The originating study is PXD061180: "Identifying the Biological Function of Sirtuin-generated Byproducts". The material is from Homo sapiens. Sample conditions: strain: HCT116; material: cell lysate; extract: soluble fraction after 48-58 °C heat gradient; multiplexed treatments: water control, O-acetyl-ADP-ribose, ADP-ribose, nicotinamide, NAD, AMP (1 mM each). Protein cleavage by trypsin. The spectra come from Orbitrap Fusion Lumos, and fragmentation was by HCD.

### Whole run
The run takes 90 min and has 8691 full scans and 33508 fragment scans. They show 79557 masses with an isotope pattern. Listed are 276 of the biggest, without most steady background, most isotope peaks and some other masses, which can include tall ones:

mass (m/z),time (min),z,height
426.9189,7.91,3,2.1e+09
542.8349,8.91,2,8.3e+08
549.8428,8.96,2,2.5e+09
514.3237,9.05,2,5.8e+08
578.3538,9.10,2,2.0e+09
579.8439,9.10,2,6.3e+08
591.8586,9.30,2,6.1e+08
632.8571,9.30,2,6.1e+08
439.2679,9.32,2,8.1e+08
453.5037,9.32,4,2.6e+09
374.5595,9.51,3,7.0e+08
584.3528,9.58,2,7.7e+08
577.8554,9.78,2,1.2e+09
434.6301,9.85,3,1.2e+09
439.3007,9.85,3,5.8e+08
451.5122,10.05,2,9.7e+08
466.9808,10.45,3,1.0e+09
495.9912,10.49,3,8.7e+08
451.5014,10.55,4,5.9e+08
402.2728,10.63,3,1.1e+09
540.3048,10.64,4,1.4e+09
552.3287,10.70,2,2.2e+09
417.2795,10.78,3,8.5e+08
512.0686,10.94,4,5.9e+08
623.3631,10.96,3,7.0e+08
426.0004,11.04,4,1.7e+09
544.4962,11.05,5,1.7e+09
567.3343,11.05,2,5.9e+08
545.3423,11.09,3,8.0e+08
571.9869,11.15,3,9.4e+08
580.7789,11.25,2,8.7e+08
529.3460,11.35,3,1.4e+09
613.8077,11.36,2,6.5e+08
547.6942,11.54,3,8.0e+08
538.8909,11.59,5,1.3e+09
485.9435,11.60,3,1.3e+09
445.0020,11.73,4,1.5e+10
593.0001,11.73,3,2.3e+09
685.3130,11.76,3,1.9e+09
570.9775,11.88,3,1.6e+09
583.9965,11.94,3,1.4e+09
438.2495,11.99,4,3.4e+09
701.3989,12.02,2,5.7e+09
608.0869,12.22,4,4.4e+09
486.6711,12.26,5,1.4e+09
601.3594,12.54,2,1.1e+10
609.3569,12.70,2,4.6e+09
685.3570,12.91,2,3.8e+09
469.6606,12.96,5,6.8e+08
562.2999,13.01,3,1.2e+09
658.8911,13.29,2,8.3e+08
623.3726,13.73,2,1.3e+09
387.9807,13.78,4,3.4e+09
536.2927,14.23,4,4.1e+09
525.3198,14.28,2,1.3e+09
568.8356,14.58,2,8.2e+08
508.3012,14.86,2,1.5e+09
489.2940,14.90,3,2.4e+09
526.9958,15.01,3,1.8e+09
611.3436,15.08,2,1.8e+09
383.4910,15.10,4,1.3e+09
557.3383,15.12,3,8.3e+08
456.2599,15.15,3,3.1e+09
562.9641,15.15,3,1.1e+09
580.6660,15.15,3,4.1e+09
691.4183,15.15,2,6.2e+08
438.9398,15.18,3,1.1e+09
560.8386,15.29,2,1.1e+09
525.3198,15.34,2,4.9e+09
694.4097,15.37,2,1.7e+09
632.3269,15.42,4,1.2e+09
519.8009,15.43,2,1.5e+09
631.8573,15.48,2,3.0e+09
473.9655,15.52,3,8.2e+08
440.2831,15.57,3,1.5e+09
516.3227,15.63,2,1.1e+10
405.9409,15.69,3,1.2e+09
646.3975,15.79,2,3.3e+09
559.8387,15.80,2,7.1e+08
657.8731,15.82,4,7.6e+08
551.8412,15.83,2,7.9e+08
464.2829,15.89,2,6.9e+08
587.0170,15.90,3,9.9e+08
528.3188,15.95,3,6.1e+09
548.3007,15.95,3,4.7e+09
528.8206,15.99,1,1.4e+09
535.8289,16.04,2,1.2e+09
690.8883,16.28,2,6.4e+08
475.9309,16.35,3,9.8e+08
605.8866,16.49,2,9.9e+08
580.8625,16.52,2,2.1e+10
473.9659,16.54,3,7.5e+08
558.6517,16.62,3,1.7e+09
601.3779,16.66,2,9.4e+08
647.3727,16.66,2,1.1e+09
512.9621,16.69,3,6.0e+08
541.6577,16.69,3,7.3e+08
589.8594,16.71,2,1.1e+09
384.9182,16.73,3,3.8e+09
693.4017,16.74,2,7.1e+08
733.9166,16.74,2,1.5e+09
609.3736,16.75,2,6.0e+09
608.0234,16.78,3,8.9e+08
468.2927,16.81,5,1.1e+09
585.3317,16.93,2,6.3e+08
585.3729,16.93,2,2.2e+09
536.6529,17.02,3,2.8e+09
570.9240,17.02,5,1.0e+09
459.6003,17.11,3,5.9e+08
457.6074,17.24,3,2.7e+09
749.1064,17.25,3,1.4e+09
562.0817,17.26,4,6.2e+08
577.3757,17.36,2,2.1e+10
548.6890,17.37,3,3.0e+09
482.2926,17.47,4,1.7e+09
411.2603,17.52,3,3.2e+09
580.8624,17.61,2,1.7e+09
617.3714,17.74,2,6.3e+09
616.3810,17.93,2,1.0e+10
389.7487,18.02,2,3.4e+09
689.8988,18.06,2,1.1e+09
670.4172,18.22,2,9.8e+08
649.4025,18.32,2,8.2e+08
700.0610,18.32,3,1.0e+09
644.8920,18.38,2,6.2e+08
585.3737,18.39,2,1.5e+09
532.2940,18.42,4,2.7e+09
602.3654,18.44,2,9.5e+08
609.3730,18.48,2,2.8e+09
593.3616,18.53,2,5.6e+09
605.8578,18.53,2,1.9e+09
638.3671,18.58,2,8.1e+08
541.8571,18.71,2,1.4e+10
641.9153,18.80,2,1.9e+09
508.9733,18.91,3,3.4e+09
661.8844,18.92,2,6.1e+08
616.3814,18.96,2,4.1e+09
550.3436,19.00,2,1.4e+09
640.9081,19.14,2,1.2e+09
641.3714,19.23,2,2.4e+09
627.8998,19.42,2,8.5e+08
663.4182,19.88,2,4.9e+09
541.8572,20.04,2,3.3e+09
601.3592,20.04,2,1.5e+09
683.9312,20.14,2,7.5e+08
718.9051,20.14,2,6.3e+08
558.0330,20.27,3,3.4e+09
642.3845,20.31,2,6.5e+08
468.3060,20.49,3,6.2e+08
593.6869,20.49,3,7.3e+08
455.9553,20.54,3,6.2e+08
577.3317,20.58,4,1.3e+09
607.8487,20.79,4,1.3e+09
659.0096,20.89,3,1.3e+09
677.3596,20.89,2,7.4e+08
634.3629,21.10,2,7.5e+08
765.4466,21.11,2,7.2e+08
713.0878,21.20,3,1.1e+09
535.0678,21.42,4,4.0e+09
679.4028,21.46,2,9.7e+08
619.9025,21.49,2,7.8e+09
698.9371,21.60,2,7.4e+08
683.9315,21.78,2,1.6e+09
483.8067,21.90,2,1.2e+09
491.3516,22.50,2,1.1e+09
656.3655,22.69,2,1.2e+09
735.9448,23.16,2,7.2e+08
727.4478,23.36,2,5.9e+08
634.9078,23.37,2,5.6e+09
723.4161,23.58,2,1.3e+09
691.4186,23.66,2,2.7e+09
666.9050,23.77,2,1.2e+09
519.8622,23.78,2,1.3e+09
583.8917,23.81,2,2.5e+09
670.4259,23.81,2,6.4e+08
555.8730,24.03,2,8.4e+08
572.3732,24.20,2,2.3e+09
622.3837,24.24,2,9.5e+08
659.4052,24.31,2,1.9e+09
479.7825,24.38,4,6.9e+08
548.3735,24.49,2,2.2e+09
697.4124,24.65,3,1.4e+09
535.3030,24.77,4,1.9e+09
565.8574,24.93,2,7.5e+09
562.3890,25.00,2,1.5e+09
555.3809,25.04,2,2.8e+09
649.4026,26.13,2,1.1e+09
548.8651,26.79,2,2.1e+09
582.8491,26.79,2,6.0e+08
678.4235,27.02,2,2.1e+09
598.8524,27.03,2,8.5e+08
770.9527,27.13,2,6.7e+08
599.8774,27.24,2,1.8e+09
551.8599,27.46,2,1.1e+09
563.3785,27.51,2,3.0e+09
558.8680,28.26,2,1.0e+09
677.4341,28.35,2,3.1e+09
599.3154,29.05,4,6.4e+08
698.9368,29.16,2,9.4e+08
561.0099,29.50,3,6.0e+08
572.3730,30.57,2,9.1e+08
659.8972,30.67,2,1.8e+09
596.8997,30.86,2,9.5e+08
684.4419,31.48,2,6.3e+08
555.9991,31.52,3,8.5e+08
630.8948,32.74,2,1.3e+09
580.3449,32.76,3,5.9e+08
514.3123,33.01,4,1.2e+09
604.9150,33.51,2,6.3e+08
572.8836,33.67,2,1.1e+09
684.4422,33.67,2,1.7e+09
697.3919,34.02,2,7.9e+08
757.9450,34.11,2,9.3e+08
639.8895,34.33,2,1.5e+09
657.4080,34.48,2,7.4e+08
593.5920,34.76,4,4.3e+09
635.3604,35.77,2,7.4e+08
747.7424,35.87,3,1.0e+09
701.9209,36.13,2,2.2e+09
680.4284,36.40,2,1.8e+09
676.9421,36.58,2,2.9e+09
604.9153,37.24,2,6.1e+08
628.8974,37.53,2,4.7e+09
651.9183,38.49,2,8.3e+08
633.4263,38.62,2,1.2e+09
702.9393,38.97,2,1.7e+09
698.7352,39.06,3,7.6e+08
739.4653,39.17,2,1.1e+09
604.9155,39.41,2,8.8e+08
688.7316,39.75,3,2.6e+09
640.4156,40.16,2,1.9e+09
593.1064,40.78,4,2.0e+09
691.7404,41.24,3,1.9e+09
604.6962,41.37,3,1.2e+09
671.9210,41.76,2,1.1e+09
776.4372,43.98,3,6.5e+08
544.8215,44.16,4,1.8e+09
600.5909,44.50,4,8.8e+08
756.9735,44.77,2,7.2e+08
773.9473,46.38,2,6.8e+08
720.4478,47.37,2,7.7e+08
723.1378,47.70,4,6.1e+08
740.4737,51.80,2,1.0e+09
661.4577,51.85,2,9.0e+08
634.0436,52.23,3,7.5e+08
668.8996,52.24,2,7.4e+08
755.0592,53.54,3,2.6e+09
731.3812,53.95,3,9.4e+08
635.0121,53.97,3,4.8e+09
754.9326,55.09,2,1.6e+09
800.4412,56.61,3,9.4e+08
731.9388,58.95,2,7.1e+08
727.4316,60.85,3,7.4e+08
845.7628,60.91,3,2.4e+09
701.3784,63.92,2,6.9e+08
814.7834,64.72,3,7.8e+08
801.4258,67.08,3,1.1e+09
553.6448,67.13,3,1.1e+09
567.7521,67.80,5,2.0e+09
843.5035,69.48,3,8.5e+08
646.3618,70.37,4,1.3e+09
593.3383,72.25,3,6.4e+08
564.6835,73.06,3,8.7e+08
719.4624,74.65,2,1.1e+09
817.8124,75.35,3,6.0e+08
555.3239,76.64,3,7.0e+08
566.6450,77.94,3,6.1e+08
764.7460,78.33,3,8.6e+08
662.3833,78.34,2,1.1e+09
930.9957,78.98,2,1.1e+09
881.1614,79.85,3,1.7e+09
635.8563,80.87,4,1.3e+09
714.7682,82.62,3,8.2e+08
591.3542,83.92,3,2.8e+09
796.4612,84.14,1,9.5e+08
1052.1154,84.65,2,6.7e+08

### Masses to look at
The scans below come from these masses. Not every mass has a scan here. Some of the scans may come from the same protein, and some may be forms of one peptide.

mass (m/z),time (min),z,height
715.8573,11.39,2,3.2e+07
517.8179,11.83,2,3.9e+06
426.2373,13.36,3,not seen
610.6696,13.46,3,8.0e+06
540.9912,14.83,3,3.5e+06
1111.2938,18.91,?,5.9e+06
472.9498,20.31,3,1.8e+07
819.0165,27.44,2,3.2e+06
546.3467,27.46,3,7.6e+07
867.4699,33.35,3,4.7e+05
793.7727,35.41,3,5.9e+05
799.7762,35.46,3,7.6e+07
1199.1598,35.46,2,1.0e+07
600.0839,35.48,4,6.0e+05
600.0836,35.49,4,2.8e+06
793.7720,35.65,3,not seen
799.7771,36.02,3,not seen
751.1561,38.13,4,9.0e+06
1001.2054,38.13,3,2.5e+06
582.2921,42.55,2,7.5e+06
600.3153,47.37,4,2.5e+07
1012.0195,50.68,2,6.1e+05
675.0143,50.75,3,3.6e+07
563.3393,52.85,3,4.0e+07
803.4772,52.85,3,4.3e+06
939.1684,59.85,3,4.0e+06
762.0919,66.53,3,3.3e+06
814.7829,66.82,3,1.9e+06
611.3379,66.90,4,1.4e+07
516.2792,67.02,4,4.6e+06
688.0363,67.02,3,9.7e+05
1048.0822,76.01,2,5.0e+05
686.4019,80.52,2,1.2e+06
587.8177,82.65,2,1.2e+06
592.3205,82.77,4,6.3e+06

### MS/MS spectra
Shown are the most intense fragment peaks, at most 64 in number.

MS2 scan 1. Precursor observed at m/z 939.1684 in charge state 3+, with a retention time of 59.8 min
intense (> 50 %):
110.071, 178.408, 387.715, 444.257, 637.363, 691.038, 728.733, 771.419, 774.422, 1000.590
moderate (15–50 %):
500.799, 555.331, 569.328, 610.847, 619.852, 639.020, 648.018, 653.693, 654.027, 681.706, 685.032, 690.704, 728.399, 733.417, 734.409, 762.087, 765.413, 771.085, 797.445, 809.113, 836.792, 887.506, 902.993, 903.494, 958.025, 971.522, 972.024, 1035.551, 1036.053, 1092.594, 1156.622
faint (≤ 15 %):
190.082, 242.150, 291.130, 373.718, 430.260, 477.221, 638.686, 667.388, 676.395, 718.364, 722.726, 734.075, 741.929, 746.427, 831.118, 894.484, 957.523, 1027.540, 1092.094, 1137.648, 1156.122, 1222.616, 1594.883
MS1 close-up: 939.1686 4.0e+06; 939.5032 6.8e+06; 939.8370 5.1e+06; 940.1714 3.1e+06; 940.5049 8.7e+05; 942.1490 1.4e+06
Fragment matches: 190.082: y2 | 291.130: y3 | 1222.616: y11 | 637.363: b3 | 774.422: b4 | 387.715: b4++ | 887.506: b5 | 444.257: b5++ | 1000.590: b6 | 500.799: b6++ | 1137.648: b7 | 569.328: b7++ | 619.852: b8++ | 676.395: b9++ | 733.417: b10++ | 797.445: b11++ | 902.993: b13++ | 971.522: b14++ | 1035.551: b15++ | 1092.094: b16++ | 1156.122: b17++ | 728.399: y7-H2O | 610.847: b8-H2O++ | 667.388: b9-H2O++ | 894.484: b13-NH3++ | 746.427: a4 | 242.150: int(QL) | 477.221: int(QPNH) | 718.364: int(PNHQLQ) | 110.071: imm(H) | 903.494: b13++ iso1 | 972.024: b14++ iso1 | 1036.053: b15++ iso1 | 1092.594: b16++ iso1 | 1156.622: b17++ iso1
Proposed peptides: {"[TMTpro]-GFQHLLHTLNQPNHQLQLTTGN": "99%"}

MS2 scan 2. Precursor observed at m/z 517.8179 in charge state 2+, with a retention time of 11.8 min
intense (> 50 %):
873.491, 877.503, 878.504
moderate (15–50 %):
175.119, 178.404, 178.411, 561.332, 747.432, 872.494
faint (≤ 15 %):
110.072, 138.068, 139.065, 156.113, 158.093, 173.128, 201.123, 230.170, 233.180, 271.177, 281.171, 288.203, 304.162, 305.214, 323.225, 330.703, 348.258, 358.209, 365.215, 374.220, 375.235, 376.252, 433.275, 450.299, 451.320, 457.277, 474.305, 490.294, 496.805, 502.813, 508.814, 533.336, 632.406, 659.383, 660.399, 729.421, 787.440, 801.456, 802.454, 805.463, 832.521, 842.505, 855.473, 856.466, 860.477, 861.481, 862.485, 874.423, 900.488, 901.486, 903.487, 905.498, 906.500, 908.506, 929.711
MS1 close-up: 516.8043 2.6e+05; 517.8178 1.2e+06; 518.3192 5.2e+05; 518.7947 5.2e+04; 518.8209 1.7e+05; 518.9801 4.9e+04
Fragment matches: 175.119: y1 | 288.203: y2 | 375.235: y3 | 474.305: y4 | 659.383: y6 | 376.252: b1 | 433.275: b2 | 561.332: b3 | 660.399: b4 | 747.432: b5 | 158.093: y1-NH3 | 271.177: y2-NH3 | 358.209: y3-NH3 | 457.277: y4-NH3 | 729.421: b5-H2O | 842.505: b6-H2O | 348.258: a1 | 533.336: a3 | 632.406: a4 | 508.814: precursor-H2O++ | 305.214: intact tag
Proposed peptides: {"[TMTpro]-AGQVSIR": "99%"}

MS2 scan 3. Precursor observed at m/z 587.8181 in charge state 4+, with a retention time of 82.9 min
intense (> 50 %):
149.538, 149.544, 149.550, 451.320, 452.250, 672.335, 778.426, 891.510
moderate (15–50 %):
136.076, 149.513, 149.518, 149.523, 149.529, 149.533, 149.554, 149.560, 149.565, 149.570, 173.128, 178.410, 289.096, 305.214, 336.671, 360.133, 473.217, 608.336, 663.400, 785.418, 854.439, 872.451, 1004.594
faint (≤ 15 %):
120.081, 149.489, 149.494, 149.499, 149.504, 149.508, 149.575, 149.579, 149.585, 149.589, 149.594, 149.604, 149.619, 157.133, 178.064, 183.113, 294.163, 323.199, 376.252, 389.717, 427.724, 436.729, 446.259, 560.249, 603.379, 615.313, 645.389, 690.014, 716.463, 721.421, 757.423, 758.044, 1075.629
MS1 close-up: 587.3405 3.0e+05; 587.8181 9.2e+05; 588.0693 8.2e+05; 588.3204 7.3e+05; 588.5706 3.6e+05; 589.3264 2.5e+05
Fragment matches: 451.320: y1 | 663.400: y3 | 778.426: y4 | 389.717: y4++ | 891.510: y5 | 446.259: y5++ | 1004.594: y6 | 1075.629: y7 | 452.250: b1 | 615.313: b2 | 672.335: b3 | 785.418: b4 | 872.451: b5 | 645.389: y3-H2O | 323.199: y3-H2O++ | 608.336: b3-CH4SO | 721.421: b4-CH4SO | 854.439: b5-H2O | 757.423: a4 | 360.133: int(C[Carbamidomethyl]QA) | 473.217: int(LC[Carbamidomethyl]QA) | 136.076: imm(Y) | 305.214: intact tag
Proposed peptides: {"[TMTpro]-M[Oxidation]YGISLC[Carbamidomethyl]QAILDET[Dehydrated]K[TMTpro]": "50%", "[TMTpro]-M[Oxidation]YGISLC[Carbamidomethyl]QAILDE[Dehydrated]TK[TMTpro]": "40%"}
The fragments leave the site open.

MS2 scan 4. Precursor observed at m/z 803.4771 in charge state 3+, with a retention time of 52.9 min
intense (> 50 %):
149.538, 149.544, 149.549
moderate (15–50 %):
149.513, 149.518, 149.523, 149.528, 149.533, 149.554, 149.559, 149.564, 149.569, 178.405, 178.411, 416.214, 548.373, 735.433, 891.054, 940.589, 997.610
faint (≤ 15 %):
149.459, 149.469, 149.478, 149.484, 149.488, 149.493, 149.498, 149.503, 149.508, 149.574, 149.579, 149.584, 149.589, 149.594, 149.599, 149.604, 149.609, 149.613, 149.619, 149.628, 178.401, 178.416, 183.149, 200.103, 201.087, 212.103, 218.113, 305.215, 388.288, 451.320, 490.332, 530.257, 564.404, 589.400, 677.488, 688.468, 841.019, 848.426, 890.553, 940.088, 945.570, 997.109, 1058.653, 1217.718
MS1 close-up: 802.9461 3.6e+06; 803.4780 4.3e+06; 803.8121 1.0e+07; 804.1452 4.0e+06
Fragment matches: 218.113: y2 | 416.214: y4 | 530.257: y5 | 1217.718: y9 | 735.433: b4 | 945.570: b6 | 841.019: b10++ | 890.553: b11++ | 940.088: b12++ | 997.109: b13++ | 200.103: y2-H2O | 201.087: y2-NH3 | 305.215: intact tag | 891.054: b11++ iso1 | 940.589: b12++ iso1
Proposed peptides: {"NTK[TMTpro]SPLFVGK[TMTpro]VVNPTQA": "90%"}

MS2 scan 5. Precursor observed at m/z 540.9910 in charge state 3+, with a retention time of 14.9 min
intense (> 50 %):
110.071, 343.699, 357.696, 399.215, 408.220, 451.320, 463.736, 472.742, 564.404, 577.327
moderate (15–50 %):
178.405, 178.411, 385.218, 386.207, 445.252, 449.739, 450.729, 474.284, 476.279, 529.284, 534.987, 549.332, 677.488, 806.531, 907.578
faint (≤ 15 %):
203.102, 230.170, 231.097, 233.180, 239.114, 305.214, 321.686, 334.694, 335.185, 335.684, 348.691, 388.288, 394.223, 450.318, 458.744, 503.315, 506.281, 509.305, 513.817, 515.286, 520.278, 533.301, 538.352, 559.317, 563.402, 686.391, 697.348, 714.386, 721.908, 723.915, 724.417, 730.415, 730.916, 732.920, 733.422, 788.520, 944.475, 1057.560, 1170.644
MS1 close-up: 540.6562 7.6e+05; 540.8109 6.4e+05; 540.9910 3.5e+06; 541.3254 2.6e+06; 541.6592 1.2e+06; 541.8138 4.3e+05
Fragment matches: 451.320: y1 | 564.404: y2 | 677.488: y3 | 806.531: y4 | 907.578: y5 | 476.279: b2 | 577.327: b3 | 714.386: b4 | 357.696: b4++ | 408.220: b5++ | 944.475: b6 | 472.742: b6++ | 1057.560: b7 | 529.284: b7++ | 1170.644: b8 | 788.520: y4-H2O | 513.817: y6-H2O++ | 559.317: b3-H2O | 348.691: b4-H2O++ | 399.215: b5-H2O++ | 463.736: b6-H2O++ | 520.278: b7-H2O++ | 549.332: a3 | 686.391: a4 | 534.987: precursor-H2O+++ | 203.102: int(TE-CO) | 231.097: int(TE) | 239.114: int(TH) | 110.071: imm(H) | 305.214: intact tag
Proposed peptides: {"[TMTpro]-GNTHTEILK[TMTpro]": "99%"}

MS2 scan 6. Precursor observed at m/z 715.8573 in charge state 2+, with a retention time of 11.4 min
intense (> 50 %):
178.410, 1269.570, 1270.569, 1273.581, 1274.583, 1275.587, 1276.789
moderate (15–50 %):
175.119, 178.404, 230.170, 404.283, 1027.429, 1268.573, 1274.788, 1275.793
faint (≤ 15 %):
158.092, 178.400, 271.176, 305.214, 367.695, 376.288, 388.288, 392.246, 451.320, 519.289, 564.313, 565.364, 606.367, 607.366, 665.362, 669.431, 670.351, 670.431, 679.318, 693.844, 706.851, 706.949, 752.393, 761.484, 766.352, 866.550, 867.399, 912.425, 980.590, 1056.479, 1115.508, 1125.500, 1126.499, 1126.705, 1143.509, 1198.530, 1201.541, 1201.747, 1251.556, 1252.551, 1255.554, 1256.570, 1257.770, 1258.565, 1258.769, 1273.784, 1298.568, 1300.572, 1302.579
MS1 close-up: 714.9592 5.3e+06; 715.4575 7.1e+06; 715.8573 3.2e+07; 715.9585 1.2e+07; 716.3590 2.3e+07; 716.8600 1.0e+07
Fragment matches: 175.119: y1 | 519.289: y5 | 679.318: y6 | 766.352: y7 | 867.399: y8 | 1027.429: y9 | 404.283: b1 | 564.313: b2 | 665.362: b3 | 752.393: b4 | 912.425: b5 | 1056.479: b7 | 1143.509: b8 | 158.092: y1-NH3 | 271.176: y2-NH3 | 1125.500: b8-H2O | 376.288: a1 | 1115.508: a8 | 706.851: precursor-H2O++ | 305.214: intact tag
Proposed peptides: {"[TMTpro]-VC[Carbamidomethyl]TSC[Carbamidomethyl]SGSLR": "99%"}

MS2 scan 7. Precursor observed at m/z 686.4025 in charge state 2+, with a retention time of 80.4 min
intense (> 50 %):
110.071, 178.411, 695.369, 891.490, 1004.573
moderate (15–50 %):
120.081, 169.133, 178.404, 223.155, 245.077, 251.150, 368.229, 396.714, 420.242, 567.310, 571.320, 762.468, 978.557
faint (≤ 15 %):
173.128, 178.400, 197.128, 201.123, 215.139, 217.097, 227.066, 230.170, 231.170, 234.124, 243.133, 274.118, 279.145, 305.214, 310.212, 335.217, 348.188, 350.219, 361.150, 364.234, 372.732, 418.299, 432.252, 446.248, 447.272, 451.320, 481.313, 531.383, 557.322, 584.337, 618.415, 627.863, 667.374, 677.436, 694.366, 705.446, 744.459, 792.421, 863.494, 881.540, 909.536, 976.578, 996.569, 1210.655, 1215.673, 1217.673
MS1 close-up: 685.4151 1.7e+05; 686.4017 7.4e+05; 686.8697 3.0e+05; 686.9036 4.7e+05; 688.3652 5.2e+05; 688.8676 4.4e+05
Fragment matches: 231.170: y2 | 368.229: y3 | 481.313: y4 | 677.436: y6 | 420.242: b1 | 567.310: b2 | 695.369: b3 | 792.421: b4 | 891.490: b5 | 1004.573: b6 | 571.320: b7++ | 627.863: b8++ | 350.219: y3-H2O | 667.374: a3 | 863.494: a5 | 976.578: a6 | 169.133: int(PV-CO) | 197.128: int(PV) | 223.155: int(LH-CO) | 251.150: int(LH) | 310.212: int(PVL) | 364.234: int(LHL) | 447.272: int(PVLH) | 110.071: imm(H) | 120.081: imm(F) | 305.214: intact tag
Proposed peptides: {"[TMTpro]-DFQPVLHLV": "99%"}

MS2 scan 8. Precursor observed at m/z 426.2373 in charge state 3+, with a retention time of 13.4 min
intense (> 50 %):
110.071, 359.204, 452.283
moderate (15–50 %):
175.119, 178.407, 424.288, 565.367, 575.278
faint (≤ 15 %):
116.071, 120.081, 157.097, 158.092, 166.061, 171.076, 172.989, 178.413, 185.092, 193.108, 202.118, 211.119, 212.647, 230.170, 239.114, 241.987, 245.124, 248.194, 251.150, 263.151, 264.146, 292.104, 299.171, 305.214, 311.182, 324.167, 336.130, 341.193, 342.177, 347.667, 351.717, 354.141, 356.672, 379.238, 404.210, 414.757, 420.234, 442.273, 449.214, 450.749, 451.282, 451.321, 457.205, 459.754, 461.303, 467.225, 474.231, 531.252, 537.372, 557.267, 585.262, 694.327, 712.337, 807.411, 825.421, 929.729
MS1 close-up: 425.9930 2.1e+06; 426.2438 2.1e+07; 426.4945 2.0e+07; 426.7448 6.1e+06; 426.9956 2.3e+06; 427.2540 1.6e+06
Fragment matches: 175.119: y1 | 359.204: y3 | 474.231: y4 | 575.278: y5 | 712.337: y6 | 356.672: y6++ | 825.421: y7 | 452.283: b1 | 565.367: b2 | 351.717: b3++ | 459.754: b5++ | 158.092: y1-NH3 | 245.124: y2-NH3 | 341.193: y3-H2O | 342.177: y3-NH3 | 457.205: y4-NH3 | 557.267: y5-H2O | 694.327: y6-H2O | 347.667: y6-H2O++ | 807.411: y7-H2O | 404.210: y7-H2O++ | 450.749: b5-H2O++ | 424.288: a1 | 537.372: a2 | 420.234: precursor-H2O+++ | 157.097: int(PS-CO) | 185.092: int(PS) | 211.119: int(HT-CO) | 239.114: int(HT) | 251.150: int(IH) | 336.130: int(HTD-H2O) | 354.141: int(HTD) | 467.225: int(IHTD) | 110.071: imm(H) | 120.081: imm(F) | 305.214: intact tag
Proposed peptides: {"[TMTpro]-FIHTDPSR": "99%"}

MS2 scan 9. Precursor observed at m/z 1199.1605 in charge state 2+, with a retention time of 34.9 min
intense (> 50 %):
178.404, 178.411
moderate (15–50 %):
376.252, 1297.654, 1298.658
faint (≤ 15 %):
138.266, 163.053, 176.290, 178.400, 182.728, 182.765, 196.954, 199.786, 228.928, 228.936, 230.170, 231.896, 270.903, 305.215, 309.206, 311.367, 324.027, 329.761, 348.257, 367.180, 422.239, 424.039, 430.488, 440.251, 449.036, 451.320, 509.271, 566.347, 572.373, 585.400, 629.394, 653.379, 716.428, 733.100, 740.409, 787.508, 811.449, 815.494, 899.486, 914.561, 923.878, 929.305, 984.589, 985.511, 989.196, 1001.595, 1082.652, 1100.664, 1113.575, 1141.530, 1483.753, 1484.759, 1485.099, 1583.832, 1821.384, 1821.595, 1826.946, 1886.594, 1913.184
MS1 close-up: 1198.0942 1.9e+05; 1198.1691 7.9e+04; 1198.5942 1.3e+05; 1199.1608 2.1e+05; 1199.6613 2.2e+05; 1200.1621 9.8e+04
Fragment matches: 451.320: y1 | 566.347: y2 | 653.379: y3 | 740.409: y4 | 811.449: y5 | 985.511: y7 | 1113.575: y8 | 1297.654: y10 | 1483.753: y12 | 376.252: b1 | 572.373: b3 | 629.394: b4 | 716.428: b5 | 815.494: b6 | 914.561: b7 | 1001.595: b8 | 1100.664: b9 | 1082.652: b9-H2O | 348.257: a1 | 440.251: int(PVGSV) | 305.215: intact tag | 1298.658: y10 iso1 | 1484.759: y12 iso1
Proposed peptides: {"[TMTpro]-APVGSVVSVPSQSSASSDK[TMTpro]": "99%"}

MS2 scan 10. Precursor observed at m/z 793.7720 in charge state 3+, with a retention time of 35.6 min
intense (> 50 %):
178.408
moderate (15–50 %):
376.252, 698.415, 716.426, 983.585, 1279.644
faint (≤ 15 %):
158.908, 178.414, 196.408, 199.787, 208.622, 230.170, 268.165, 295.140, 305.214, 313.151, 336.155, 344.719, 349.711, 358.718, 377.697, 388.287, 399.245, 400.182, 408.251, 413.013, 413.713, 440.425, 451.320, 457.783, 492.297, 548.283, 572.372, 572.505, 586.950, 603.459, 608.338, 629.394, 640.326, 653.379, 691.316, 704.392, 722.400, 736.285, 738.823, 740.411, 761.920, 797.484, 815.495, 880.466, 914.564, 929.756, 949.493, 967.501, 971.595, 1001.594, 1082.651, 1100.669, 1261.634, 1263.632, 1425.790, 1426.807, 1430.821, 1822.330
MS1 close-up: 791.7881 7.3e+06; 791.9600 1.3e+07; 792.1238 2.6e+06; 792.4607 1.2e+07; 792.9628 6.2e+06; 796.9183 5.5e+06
Against scan 9, this peptide measures about 18.01 Da lighter. Recurring here: that scan's b5, b6, b7, b8, b9, y1, y3 and y4. Moved by the same mass: that scan's y7 to 967.501, y10 to 1279.644.
Fragment matches: 451.320: y1 | 653.379: y3 | 740.411: y4 | 880.466: y6 | 967.501: y7 | 548.283: y8++ | 1279.644: y10 | 640.326: y10++ | 376.252: b1 | 572.372: b3 | 629.394: b4 | 716.426: b5 | 815.495: b6 | 914.564: b7 | 1001.594: b8 | 1100.669: b9 | 722.400: y4-H2O | 949.493: y7-H2O | 1261.634: y10-H2O | 698.415: b5-H2O | 797.484: b6-H2O | 983.585: b8-H2O | 1082.651: b9-H2O | 295.140: int(PSQ-H2O) | 313.151: int(PSQ) | 400.182: int(PSQS) | 305.214: intact tag
Proposed peptides: {"[TMTpro]-APVGSVVSVPSQSS[Dehydrated]ASSDK[TMTpro]": "60%", "[TMTpro]-APVGSVVSVPSQSSAS[Dehydrated]SDK[TMTpro]": "15%", "[TMTpro]-APVGSVVSVPSQS[Dehydrated]SASSDK[TMTpro]": "10%", "another sequence or form": "15%"}
The fragments leave the site open.

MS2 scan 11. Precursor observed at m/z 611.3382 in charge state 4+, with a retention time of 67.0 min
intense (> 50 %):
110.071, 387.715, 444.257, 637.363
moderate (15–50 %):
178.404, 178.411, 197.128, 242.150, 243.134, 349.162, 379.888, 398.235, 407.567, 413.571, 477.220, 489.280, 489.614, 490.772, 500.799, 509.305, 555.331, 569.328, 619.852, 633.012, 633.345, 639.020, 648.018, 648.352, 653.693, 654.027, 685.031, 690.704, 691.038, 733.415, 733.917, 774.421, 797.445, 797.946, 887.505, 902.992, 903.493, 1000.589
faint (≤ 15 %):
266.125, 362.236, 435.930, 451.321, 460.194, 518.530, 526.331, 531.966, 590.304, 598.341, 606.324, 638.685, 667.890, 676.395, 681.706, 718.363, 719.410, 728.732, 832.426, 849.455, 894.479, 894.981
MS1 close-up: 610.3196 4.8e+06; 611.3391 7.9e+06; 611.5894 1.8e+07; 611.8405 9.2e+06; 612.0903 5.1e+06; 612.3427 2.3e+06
Relative to scan 1, the neutral mass is about 373.16 Da lighter. The peaks in common include that scan's b6, b6++, b7++, b8++, b9++, b10++, b11++ and b13++. Shifted by that mass: scan 1's y11 to 849.455 (y7 here).
Fragment matches: 849.455: y7 | 903.493: y15++ | 362.236: b1 | 509.305: b2 | 637.363: b3 | 774.421: b4 | 387.715: b4++ | 887.505: b5 | 444.257: b5++ | 1000.589: b6 | 500.799: b6++ | 569.328: b7++ | 379.888: b7+++ | 619.852: b8++ | 413.571: b8+++ | 676.395: b9++ | 733.415: b10++ | 489.280: b10+++ | 797.445: b11++ | 531.966: b11+++ | 902.992: b13++ | 648.018: b14+++ | 690.704: b15+++ | 242.150: y2-H2O | 243.134: y2-NH3 | 832.426: y7-NH3 | 894.981: y15-NH3++ | 894.479: b13-NH3++ | 266.125: int(QH) | 349.162: int(PNH) | 477.220: int(QPNH) | 590.304: int(PNHQL) | 718.363: int(PNHQLQ) | 110.071: imm(H) | 489.614: b10+++ iso1 | 648.352: b14+++ iso1 | 733.917: b10++ iso1 | 797.946: b11++ iso1
Proposed peptides: {"[TMTpro]-GFQHLLHTLNQPNHQLQL": "99%"}

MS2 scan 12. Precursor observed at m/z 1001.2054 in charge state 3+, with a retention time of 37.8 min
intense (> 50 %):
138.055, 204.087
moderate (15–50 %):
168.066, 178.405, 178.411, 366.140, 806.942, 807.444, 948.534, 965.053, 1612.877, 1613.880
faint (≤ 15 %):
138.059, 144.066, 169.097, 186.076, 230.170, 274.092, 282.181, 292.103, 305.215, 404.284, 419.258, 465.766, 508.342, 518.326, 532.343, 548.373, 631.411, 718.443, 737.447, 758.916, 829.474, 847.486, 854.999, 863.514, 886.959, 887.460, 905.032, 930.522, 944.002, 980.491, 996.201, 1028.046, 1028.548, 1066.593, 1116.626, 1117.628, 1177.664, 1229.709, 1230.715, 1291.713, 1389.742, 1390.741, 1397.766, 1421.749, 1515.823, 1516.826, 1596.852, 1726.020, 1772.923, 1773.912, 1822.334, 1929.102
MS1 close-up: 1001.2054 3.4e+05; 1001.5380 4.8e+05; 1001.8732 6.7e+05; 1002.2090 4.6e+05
Fragment matches: 548.373: y2 | 1515.823: y10 | 1612.877: y11 | 806.942: y11++ | 886.959: y12++ | 419.258: b1 | 518.326: b2 | 631.411: b3 | 718.443: b4 | 847.486: b5 | 948.534: b6 | 1116.626: b8 | 1229.709: b9 | 1389.742: b10 | 829.474: b5-H2O | 930.522: b6-H2O | 282.181: int(PAI) | 305.215: intact tag | 807.444: y11++ iso1 | 887.460: y12++ iso1 | 1230.715: b9 iso1 | 1390.741: b10 iso1 | 1516.826: y10 iso1 | 1613.880: y11 iso1
Proposed peptides: {"[TMTpro]-NVLSETPAIC[Carbamidomethyl]PPQNTENQRPK[TMTpro]": "99%"}

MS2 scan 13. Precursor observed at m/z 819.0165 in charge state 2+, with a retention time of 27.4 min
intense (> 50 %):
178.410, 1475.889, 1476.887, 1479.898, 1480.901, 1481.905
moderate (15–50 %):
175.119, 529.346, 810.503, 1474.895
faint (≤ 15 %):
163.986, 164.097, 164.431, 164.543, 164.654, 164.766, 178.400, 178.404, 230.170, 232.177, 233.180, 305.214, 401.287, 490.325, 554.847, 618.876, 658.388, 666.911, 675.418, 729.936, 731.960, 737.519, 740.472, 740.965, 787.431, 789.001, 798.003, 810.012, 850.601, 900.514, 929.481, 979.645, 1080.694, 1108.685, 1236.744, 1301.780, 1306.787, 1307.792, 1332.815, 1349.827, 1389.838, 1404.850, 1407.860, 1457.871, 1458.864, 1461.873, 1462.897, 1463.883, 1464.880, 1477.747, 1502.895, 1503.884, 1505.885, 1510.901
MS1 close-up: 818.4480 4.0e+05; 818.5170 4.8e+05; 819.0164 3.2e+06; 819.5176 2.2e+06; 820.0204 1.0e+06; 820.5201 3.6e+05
Fragment matches: 175.119: y1 | 401.287: y3 | 529.346: y4 | 658.388: y5 | 787.431: y6 | 900.514: y7 | 737.519: b1 | 850.601: b2 | 979.645: b3 | 1108.685: b4 | 554.847: b4++ | 1236.744: b5 | 618.876: b5++ | 1349.827: b6 | 675.418: b6++ | 731.960: b7++ | 1080.694: a4 | 810.012: precursor-H2O++ | 810.503: precursor-NH3++ | 305.214: intact tag
Proposed peptides: {"[TMTpro]-K[TMTpro]LEEQILR": "99%"}

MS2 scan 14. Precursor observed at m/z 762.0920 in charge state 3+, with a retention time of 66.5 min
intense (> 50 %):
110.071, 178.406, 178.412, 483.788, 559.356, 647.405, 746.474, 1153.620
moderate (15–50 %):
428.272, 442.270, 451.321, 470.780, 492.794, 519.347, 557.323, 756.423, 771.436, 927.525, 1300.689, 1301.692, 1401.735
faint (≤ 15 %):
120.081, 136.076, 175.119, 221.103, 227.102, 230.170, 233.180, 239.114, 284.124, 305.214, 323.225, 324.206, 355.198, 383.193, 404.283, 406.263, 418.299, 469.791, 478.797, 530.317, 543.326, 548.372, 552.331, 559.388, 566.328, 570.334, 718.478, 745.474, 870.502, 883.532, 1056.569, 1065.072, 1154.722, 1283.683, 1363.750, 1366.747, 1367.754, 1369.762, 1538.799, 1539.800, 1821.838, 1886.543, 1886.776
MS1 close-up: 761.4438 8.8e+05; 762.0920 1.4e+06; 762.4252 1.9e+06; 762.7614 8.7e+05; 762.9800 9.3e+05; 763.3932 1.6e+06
Fragment matches: 175.119: y1 | 559.356: y5 | 771.436: y7 | 870.502: y8 | 927.525: y9 | 1056.569: y10 | 1153.620: y11 | 1300.689: y12 | 1401.735: y13 | 1538.799: y14 | 406.263: b1 | 519.347: b2 | 647.405: b3 | 746.474: b4 | 883.532: b5 | 442.270: b5++ | 492.794: b6++ | 566.328: b7++ | 483.788: b6-H2O++ | 557.323: b7-H2O++ | 718.478: a4 | 756.423: precursor-NH3+++ | 221.103: int(HT-H2O) | 227.102: int(PE) | 239.114: int(HT) | 284.124: int(PEG) | 383.193: int(PEGV) | 110.071: imm(H) | 120.081: imm(F) | 305.214: intact tag | 1301.692: y12 iso1
Proposed peptides: {"[TMTpro]-TIQVHTFPEGVPDGILTR": "99%"}

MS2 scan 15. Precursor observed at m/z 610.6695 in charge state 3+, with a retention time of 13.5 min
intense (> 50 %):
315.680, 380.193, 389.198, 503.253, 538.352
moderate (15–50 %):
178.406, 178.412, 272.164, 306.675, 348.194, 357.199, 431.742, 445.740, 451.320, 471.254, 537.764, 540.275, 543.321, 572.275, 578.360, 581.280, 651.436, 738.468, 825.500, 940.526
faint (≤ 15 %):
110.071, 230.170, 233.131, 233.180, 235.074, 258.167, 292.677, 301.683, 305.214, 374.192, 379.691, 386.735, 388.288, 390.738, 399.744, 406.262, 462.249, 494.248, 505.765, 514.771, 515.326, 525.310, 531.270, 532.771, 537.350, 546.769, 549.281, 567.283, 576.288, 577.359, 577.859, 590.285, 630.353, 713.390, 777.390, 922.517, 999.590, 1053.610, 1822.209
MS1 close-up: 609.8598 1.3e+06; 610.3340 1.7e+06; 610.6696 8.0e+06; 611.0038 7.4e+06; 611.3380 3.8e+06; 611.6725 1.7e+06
Fragment matches: 451.320: y1 | 538.352: y2 | 651.436: y3 | 738.468: y4 | 825.500: y5 | 940.526: y6 | 1053.610: y7 | 406.262: b1 | 543.321: b2 | 272.164: b2++ | 630.353: b3 | 315.680: b3++ | 777.390: b4 | 389.198: b4++ | 445.740: b5++ | 503.253: b6++ | 546.769: b7++ | 590.285: b8++ | 922.517: y6-H2O | 462.249: y6-NH3++ | 525.310: b2-H2O | 306.675: b3-H2O++ | 713.390: b4-CH4SO | 380.193: b4-H2O++ | 494.248: b6-H2O++ | 537.764: b7-H2O++ | 581.280: b8-H2O++ | 515.326: a2 | 235.074: int(SM[Oxidation]) | 110.071: imm(H) | 305.214: intact tag
Proposed peptides: {"[TMTpro]-THSM[Oxidation]IDSSLSK[TMTpro]": "99%"}

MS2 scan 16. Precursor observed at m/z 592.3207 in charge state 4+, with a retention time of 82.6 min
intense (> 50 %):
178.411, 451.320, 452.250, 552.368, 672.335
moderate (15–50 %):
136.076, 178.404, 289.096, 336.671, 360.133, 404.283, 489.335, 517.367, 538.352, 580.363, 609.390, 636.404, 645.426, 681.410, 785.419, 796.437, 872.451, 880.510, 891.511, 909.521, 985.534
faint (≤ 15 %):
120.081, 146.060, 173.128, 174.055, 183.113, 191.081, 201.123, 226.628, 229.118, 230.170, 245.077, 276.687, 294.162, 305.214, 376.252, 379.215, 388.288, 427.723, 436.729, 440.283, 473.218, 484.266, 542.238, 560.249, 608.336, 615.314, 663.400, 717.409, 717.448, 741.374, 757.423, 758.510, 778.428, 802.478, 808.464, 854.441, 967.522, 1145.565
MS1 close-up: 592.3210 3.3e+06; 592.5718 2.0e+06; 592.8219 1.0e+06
Fragment matches: 451.320: y1 | 552.368: y2 | 276.687: y2++ | 681.410: y3 | 796.437: y4 | 909.521: y5 | 452.250: b1 | 615.314: b2 | 672.335: b3 | 785.419: b4 | 872.451: b5 | 985.534: b6 | 1145.565: b7 | 663.400: y3-H2O | 778.428: y4-H2O | 891.511: y5-H2O | 608.336: b3-CH4SO | 854.441: b5-H2O | 967.522: b6-H2O | 757.423: a4 | 173.128: int(IS-CO) | 183.113: int(IS-H2O) | 201.123: int(IS) | 229.118: int(LD) | 245.077: int(DE) | 289.096: int(C[Carbamidomethyl]Q) | 360.133: int(C[Carbamidomethyl]QA) | 473.218: int(LC[Carbamidomethyl]QA) | 136.076: imm(Y) | 305.214: intact tag
Proposed peptides: {"[TMTpro]-M[Oxidation]YGISLC[Carbamidomethyl]QAILDETK[TMTpro]": "99%"}

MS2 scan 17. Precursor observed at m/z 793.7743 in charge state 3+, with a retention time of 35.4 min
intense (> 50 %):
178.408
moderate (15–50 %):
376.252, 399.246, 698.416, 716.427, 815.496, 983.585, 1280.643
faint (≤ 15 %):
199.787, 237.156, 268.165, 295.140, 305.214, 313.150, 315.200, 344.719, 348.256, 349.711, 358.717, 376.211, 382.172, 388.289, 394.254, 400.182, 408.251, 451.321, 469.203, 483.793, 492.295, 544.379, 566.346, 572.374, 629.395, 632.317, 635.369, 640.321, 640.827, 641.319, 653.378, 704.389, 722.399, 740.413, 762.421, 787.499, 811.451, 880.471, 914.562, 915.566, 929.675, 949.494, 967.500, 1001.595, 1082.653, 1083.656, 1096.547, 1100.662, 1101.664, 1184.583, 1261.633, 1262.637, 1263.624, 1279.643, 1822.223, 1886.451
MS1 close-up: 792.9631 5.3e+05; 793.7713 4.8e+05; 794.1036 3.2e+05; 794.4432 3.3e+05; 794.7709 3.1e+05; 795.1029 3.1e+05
Compared with scan 9, the neutral mass is about 18.01 Da lighter. Recurring here: scan 9's b7, b8, b9, y1, y2, y3, y4 and y5. Moved by the same mass: that scan's y7 to 967.500, y10 to 1279.643.
Fragment matches: 451.321: y1 | 566.346: y2 | 653.378: y3 | 740.413: y4 | 811.451: y5 | 880.471: y6 | 967.500: y7 | 1279.643: y10 | 640.321: y10++ | 376.252: b1 | 572.374: b3 | 629.395: b4 | 716.427: b5 | 815.496: b6 | 914.562: b7 | 1001.595: b8 | 1100.662: b9 | 635.369: y3-H2O | 722.399: y4-H2O | 949.494: y7-H2O | 1261.633: y10-H2O | 698.416: b5-H2O | 983.585: b8-H2O | 1082.653: b9-H2O | 348.256: a1 | 544.379: a3 | 787.499: a6 | 295.140: int(PSQ-H2O) | 313.150: int(PSQ) | 400.182: int(PSQS) | 469.203: int(PSQSS[Dehydrated]) | 305.214: intact tag | 1083.656: b9-H2O iso1 | 1262.637: y10-H2O iso1
Proposed peptides: {"[TMTpro]-APVGSVVSVPSQSS[Dehydrated]ASSDK[TMTpro]": "75%", "[TMTpro]-APVGSVVSVPSQSSAS[Dehydrated]SDK[TMTpro]": "5%", "[TMTpro]-APVGSVVSVPSQS[Dehydrated]SASSDK[TMTpro]": "5%"}
The fragments leave the site open.

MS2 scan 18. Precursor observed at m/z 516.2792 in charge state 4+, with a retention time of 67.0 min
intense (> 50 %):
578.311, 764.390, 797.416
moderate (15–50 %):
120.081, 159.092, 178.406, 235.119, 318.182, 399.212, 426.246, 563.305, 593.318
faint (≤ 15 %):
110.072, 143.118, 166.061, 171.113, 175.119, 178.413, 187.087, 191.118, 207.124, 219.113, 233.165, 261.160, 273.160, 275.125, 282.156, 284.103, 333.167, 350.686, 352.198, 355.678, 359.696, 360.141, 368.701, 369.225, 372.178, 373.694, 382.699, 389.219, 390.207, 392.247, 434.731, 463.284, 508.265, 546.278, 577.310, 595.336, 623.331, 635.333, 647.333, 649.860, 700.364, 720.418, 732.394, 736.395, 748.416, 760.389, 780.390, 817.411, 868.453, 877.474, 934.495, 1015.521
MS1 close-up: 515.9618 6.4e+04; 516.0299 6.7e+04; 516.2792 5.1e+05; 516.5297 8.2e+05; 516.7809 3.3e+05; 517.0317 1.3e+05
Fragment matches: 175.119: y1 | 369.225: y3 | 426.246: y4 | 563.305: y5 | 282.156: y5++ | 700.364: y6 | 350.686: y6++ | 797.416: y7 | 399.212: y7++ | 868.453: y8 | 434.731: y8++ | 1015.521: y9 | 508.265: y9++ | 593.318: y11++ | 649.860: y12++ | 392.247: b1 | 463.284: b2 | 578.311: b3 | 764.390: b4 | 877.474: b5 | 934.495: b6 | 352.198: y3-NH3 | 546.278: y5-NH3 | 780.390: y7-NH3 | 736.395: a4 | 143.118: int(LG-CO) | 171.113: int(LG) | 191.118: int(FA-CO) | 207.124: int(PH-CO) | 219.113: int(FA) | 233.165: int(LF-CO) | 235.119: int(PH) | 261.160: int(LF) | 275.125: int(HH) | 318.182: int(GLF) | 372.178: int(PHH) | 389.219: int(GLFA) | 110.072: imm(H) | 120.081: imm(F) | 159.092: imm(W)
Proposed peptides: {"[TMTpro]-SADWLGLFAPHHGPPR": "99%"}

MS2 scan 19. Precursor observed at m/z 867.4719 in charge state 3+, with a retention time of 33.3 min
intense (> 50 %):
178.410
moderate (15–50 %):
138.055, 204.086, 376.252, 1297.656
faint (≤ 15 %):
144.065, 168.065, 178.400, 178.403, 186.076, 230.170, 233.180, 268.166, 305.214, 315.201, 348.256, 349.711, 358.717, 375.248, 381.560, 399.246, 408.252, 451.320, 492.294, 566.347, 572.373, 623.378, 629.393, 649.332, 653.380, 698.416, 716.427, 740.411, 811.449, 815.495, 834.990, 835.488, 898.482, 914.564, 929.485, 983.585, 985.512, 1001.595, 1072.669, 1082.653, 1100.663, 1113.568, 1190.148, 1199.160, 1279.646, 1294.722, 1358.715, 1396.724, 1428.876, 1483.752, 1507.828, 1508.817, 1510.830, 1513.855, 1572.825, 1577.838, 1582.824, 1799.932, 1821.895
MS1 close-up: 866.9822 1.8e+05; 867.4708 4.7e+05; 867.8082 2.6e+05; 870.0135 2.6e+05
Fragment matches: 451.320: y1 | 566.347: y2 | 653.380: y3 | 740.411: y4 | 811.449: y5 | 898.482: y6 | 985.512: y7 | 1113.568: y8 | 1297.656: y10 | 649.332: y10++ | 1396.724: y11 | 1483.752: y12 | 1582.824: y13 | 376.252: b1 | 572.373: b3 | 629.393: b4 | 716.427: b5 | 815.495: b6 | 914.564: b7 | 1001.595: b8 | 1100.663: b9 | 1279.646: y10-H2O | 698.416: b5-H2O | 983.585: b8-H2O | 1082.653: b9-H2O | 348.256: a1 | 1072.669: a9 | 138.055: ox HexNAc fragment | 144.065: ox HexNAc fragment | 168.065: ox HexNAc-2H2O | 186.076: ox HexNAc-H2O | 204.086: ox HexNAc | 1199.160: Y0++ | 305.214: intact tag
Proposed peptides: {"[TMTpro]-APVGSVVSVPSQSSASSDK[TMTpro] + O-linked sugar of composition HexNAc1 (+203.079 Da) (site open)": "90%"}

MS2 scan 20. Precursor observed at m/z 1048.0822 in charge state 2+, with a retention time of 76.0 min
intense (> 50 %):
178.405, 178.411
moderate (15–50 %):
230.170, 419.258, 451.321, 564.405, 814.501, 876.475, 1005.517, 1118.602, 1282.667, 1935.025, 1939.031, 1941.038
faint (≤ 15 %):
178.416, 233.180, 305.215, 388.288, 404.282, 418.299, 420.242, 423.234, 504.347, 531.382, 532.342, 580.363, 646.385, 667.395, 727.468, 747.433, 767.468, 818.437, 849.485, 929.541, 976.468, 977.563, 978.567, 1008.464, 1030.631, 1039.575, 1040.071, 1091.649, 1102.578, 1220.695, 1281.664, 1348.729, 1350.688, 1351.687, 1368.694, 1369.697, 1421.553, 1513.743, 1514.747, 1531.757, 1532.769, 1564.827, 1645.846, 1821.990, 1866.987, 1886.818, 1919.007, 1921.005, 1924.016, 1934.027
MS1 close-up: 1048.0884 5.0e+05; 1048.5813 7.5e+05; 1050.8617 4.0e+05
Fragment matches: 451.321: y1 | 564.405: y2 | 727.468: y3 | 814.501: y4 | 977.563: y5 | 1348.729: y8 | 419.258: b1 | 532.342: b2 | 646.385: b3 | 747.433: b4 | 876.475: b5 | 1005.517: b6 | 1118.602: b7 | 1281.664: b8 | 1368.694: b9 | 1531.757: b10 | 1350.688: b9-H2O | 1513.743: b10-H2O | 1514.747: b10-NH3 | 504.347: a2 | 1039.575: precursor-NH3++ | 305.215: intact tag | 978.567: y5 iso1 | 1040.071: precursor-NH3++ iso1 | 1351.687: b9-H2O iso1 | 1532.769: b10 iso1
Proposed peptides: {"[TMTpro]-NINTEELYSYLK[TMTpro]": "99%"}

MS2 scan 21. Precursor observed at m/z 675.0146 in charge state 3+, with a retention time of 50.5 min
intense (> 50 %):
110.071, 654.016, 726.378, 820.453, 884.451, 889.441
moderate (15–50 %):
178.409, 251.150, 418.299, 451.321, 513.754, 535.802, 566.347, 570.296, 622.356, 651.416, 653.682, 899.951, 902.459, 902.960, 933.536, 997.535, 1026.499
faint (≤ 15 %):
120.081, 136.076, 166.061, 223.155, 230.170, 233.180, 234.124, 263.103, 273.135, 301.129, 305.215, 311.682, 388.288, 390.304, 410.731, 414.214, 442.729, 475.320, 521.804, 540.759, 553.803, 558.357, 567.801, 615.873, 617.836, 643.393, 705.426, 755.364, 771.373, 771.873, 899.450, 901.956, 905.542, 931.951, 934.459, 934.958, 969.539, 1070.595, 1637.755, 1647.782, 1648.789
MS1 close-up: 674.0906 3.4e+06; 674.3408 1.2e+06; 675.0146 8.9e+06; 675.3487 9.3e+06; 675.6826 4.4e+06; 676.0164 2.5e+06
Fragment matches: 451.321: y1 | 566.347: y2 | 726.378: y3 | 889.441: y4 | 1026.499: y5 | 513.754: y5++ | 570.296: y6++ | 418.299: b1 | 475.320: b2 | 622.356: b3 | 884.451: b5 | 997.535: b6 | 567.801: b7++ | 558.357: b3-CH4SO | 705.426: b4-CH4SO | 820.453: b5-CH4SO | 933.536: b6-CH4SO | 1070.595: b7-CH4SO | 390.304: a1 | 969.539: a6 | 653.682: precursor-CH4SO+++ | 223.155: int(LH-CO) | 251.150: int(LH) | 263.103: int(FD) | 273.135: int(HY-CO) | 301.129: int(HY) | 414.214: int(LHY) | 110.071: imm(H) | 120.081: imm(F) | 136.076: imm(Y) | 305.215: intact tag
Proposed peptides: {"[TMTpro]-LGM[Oxidation]FDLHYC[Carbamidomethyl]DK[TMTpro]": "99%"}

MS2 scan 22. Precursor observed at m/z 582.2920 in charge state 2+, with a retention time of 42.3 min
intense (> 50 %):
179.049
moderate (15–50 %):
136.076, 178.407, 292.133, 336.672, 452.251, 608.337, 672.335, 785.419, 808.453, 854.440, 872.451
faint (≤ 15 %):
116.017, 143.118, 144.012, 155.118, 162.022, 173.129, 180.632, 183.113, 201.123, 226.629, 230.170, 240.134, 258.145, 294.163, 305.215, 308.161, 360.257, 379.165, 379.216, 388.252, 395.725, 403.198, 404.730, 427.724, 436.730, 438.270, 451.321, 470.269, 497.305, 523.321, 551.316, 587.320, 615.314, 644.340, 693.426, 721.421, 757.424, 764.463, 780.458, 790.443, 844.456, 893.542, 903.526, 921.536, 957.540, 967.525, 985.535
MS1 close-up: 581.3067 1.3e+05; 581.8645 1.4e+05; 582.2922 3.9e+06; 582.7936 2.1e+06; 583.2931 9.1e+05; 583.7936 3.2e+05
Against scan 16, this peptide measures about 1202.68 Da lighter. The peaks in common include that scan's b1, b2, b3, b4, b5 and b6.
Fragment matches: 179.049: y1 | 292.133: y2 | 379.165: y3 | 452.251: b1 | 615.314: b2 | 672.335: b3 | 785.419: b4 | 872.451: b5 | 985.535: b6 | 551.316: b2-CH4SO | 608.337: b3-CH4SO | 721.421: b4-CH4SO | 808.453: b5-CH4SO | 854.440: b5-H2O | 921.536: b6-CH4SO | 967.525: b6-H2O | 587.320: a2 | 644.340: a3 | 757.424: a4 | 844.456: a5 | 957.540: a6 | 173.129: int(IS-CO) | 183.113: int(IS-H2O) | 201.123: int(IS) | 240.134: int(GIS-H2O) | 258.145: int(GIS) | 136.076: imm(Y) | 305.215: intact tag
Proposed peptides: {"[TMTpro]-M[Oxidation]YGISLC[Carbamidomethyl]": "99%"}

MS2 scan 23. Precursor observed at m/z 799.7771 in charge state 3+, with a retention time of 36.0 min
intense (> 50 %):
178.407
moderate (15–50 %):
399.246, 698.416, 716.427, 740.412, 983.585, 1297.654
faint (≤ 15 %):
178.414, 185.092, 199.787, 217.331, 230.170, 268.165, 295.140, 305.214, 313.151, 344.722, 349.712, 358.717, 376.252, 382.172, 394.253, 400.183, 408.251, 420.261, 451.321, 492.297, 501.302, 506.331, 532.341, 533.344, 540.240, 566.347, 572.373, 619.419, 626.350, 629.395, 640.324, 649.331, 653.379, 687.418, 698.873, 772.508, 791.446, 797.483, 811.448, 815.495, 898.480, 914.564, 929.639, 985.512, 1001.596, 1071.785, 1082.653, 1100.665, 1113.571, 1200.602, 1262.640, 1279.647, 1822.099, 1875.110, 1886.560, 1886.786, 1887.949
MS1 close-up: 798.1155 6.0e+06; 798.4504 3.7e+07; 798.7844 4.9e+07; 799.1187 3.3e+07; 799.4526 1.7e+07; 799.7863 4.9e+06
The same neutral mass as scan 9, in a different charge state. Shared peaks include scan 9's y1, y2, y3, y4, y5, y7, y8 and y10.
Fragment matches: 451.321: y1 | 566.347: y2 | 653.379: y3 | 740.412: y4 | 811.448: y5 | 898.480: y6 | 985.512: y7 | 1113.571: y8 | 1200.602: y9 | 1297.654: y10 | 649.331: y10++ | 698.873: y11++ | 376.252: b1 | 572.373: b3 | 629.395: b4 | 716.427: b5 | 815.495: b6 | 914.564: b7 | 1001.596: b8 | 1100.665: b9 | 1279.647: y10-H2O | 640.324: y10-H2O++ | 698.416: b5-H2O | 797.483: b6-H2O | 983.585: b8-H2O | 1082.653: b9-H2O | 185.092: int(PS) | 295.140: int(PSQ-H2O) | 313.151: int(PSQ) | 400.183: int(PSQS) | 305.214: intact tag
Proposed peptides: {"[TMTpro]-APVGSVVSVPSQSSASSDK[TMTpro]": "99%"}

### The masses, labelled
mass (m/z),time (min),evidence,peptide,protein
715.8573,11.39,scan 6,[TMTpro]-VC[Carbamidomethyl]TSC[Carbamidomethyl]SGSLR,AGFG1
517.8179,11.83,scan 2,[TMTpro]-AGQVSIR,OXSM
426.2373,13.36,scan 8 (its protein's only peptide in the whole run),[TMTpro]-FIHTDPSR,NAV3 (rests on one peptide)
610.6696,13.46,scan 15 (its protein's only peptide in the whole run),[TMTpro]-THSM[Oxidation]IDSSLSK[TMTpro],AREG (rests on one peptide)
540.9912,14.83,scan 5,[TMTpro]-GNTHTEILK[TMTpro],"SERPINA1 of Bos taurus, a contaminant"
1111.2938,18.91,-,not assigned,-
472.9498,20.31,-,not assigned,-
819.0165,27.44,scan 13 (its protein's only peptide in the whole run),[TMTpro]-K[TMTpro]LEEQILR,PAGR1 (rests on one peptide)
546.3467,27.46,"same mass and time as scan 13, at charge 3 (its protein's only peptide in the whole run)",[TMTpro]-K[TMTpro]LEEQILR,PAGR1 (rests on one peptide)
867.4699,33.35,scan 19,[TMTpro]-APVGSVVSVPSQSSASSDK[TMTpro] with O-linked sugar of composition HexNAc1 (+203.079 Da); the site is not settled,AGFG1
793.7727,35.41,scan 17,[TMTpro]-APVGSVVSVPSQSS[Dehydrated]ASSDK[TMTpro] (site uncertain),AGFG1
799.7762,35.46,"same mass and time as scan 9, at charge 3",[TMTpro]-APVGSVVSVPSQSSASSDK[TMTpro],AGFG1
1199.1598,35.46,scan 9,[TMTpro]-APVGSVVSVPSQSSASSDK[TMTpro],AGFG1
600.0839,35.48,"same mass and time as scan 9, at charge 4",[TMTpro]-APVGSVVSVPSQSSASSDK[TMTpro],AGFG1
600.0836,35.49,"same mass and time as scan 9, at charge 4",[TMTpro]-APVGSVVSVPSQSSASSDK[TMTpro],AGFG1
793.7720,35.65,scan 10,[TMTpro]-APVGSVVSVPSQSS[Dehydrated]ASSDK[TMTpro] (site uncertain),AGFG1
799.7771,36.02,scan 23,[TMTpro]-APVGSVVSVPSQSSASSDK[TMTpro],AGFG1
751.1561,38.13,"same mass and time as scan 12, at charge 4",[TMTpro]-NVLSETPAIC[Carbamidomethyl]PPQNTENQRPK[TMTpro],WDHD1
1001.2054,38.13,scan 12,[TMTpro]-NVLSETPAIC[Carbamidomethyl]PPQNTENQRPK[TMTpro],WDHD1
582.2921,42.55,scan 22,[TMTpro]-M[Oxidation]YGISLC[Carbamidomethyl],ANXA1
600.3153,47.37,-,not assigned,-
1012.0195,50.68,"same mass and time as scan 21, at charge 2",[TMTpro]-LGM[Oxidation]FDLHYC[Carbamidomethyl]DK[TMTpro],"SERPINA1 of Bos taurus, a contaminant"
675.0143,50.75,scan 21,[TMTpro]-LGM[Oxidation]FDLHYC[Carbamidomethyl]DK[TMTpro],"SERPINA1 of Bos taurus, a contaminant"
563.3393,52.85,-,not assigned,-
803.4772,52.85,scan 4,NTK[TMTpro]SPLFVGK[TMTpro]VVNPTQA,"SERPINA1 of Bos taurus, a contaminant"
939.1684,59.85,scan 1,[TMTpro]-GFQHLLHTLNQPNHQLQLTTGN,"SERPINA1 of Bos taurus, a contaminant"
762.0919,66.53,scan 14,[TMTpro]-TIQVHTFPEGVPDGILTR,WDHD1
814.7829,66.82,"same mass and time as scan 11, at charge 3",[TMTpro]-GFQHLLHTLNQPNHQLQL,"SERPINA1 of Bos taurus, a contaminant"
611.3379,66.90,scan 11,[TMTpro]-GFQHLLHTLNQPNHQLQL,"SERPINA1 of Bos taurus, a contaminant"
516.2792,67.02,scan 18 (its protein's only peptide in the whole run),[TMTpro]-SADWLGLFAPHHGPPR,NUDT19 (rests on one peptide)
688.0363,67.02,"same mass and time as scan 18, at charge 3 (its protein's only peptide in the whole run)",[TMTpro]-SADWLGLFAPHHGPPR,NUDT19 (rests on one peptide)
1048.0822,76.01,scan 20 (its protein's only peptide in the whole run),[TMTpro]-NINTEELYSYLK[TMTpro],ACTR10 (rests on one peptide)
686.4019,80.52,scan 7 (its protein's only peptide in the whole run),[TMTpro]-DFQPVLHLV,COL18A1 (rests on one peptide)
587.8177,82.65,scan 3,[TMTpro]-M[Oxidation]YGISLC[Carbamidomethyl]QAILDET[Dehydrated]K[TMTpro] (site uncertain),ANXA1
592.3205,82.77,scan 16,[TMTpro]-M[Oxidation]YGISLC[Carbamidomethyl]QAILDETK[TMTpro],ANXA1

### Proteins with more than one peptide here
- Scans 1, 4, 5, 11 and 21: 5 peptides of Alpha-1-antiproteinase (SERPINA1, P34955, Bos taurus), a common contaminant. These scans cover residues 92-100, 117-138, 246-256 and 400-416 of its 416 residues.
- Scans 3, 16 and 22: 2 peptides of Annexin A1 (ANXA1, P04083). These scans cover residues 318-332 of its 346 residues.
- Scans 6, 9, 10, 17, 19 and 23: 2 peptides of Arf-GAP domain and FG repeat-containing protein 1 (AGFG1, P52594). These scans cover residues 48-57 and 355-373 of its 562 residues.
- Scans 12 and 14: 2 peptides of WD repeat and HMG-box DNA-binding protein 1 (WDHD1, O75717). These scans cover residues 75-92 and 999-1019 of its 1129 residues.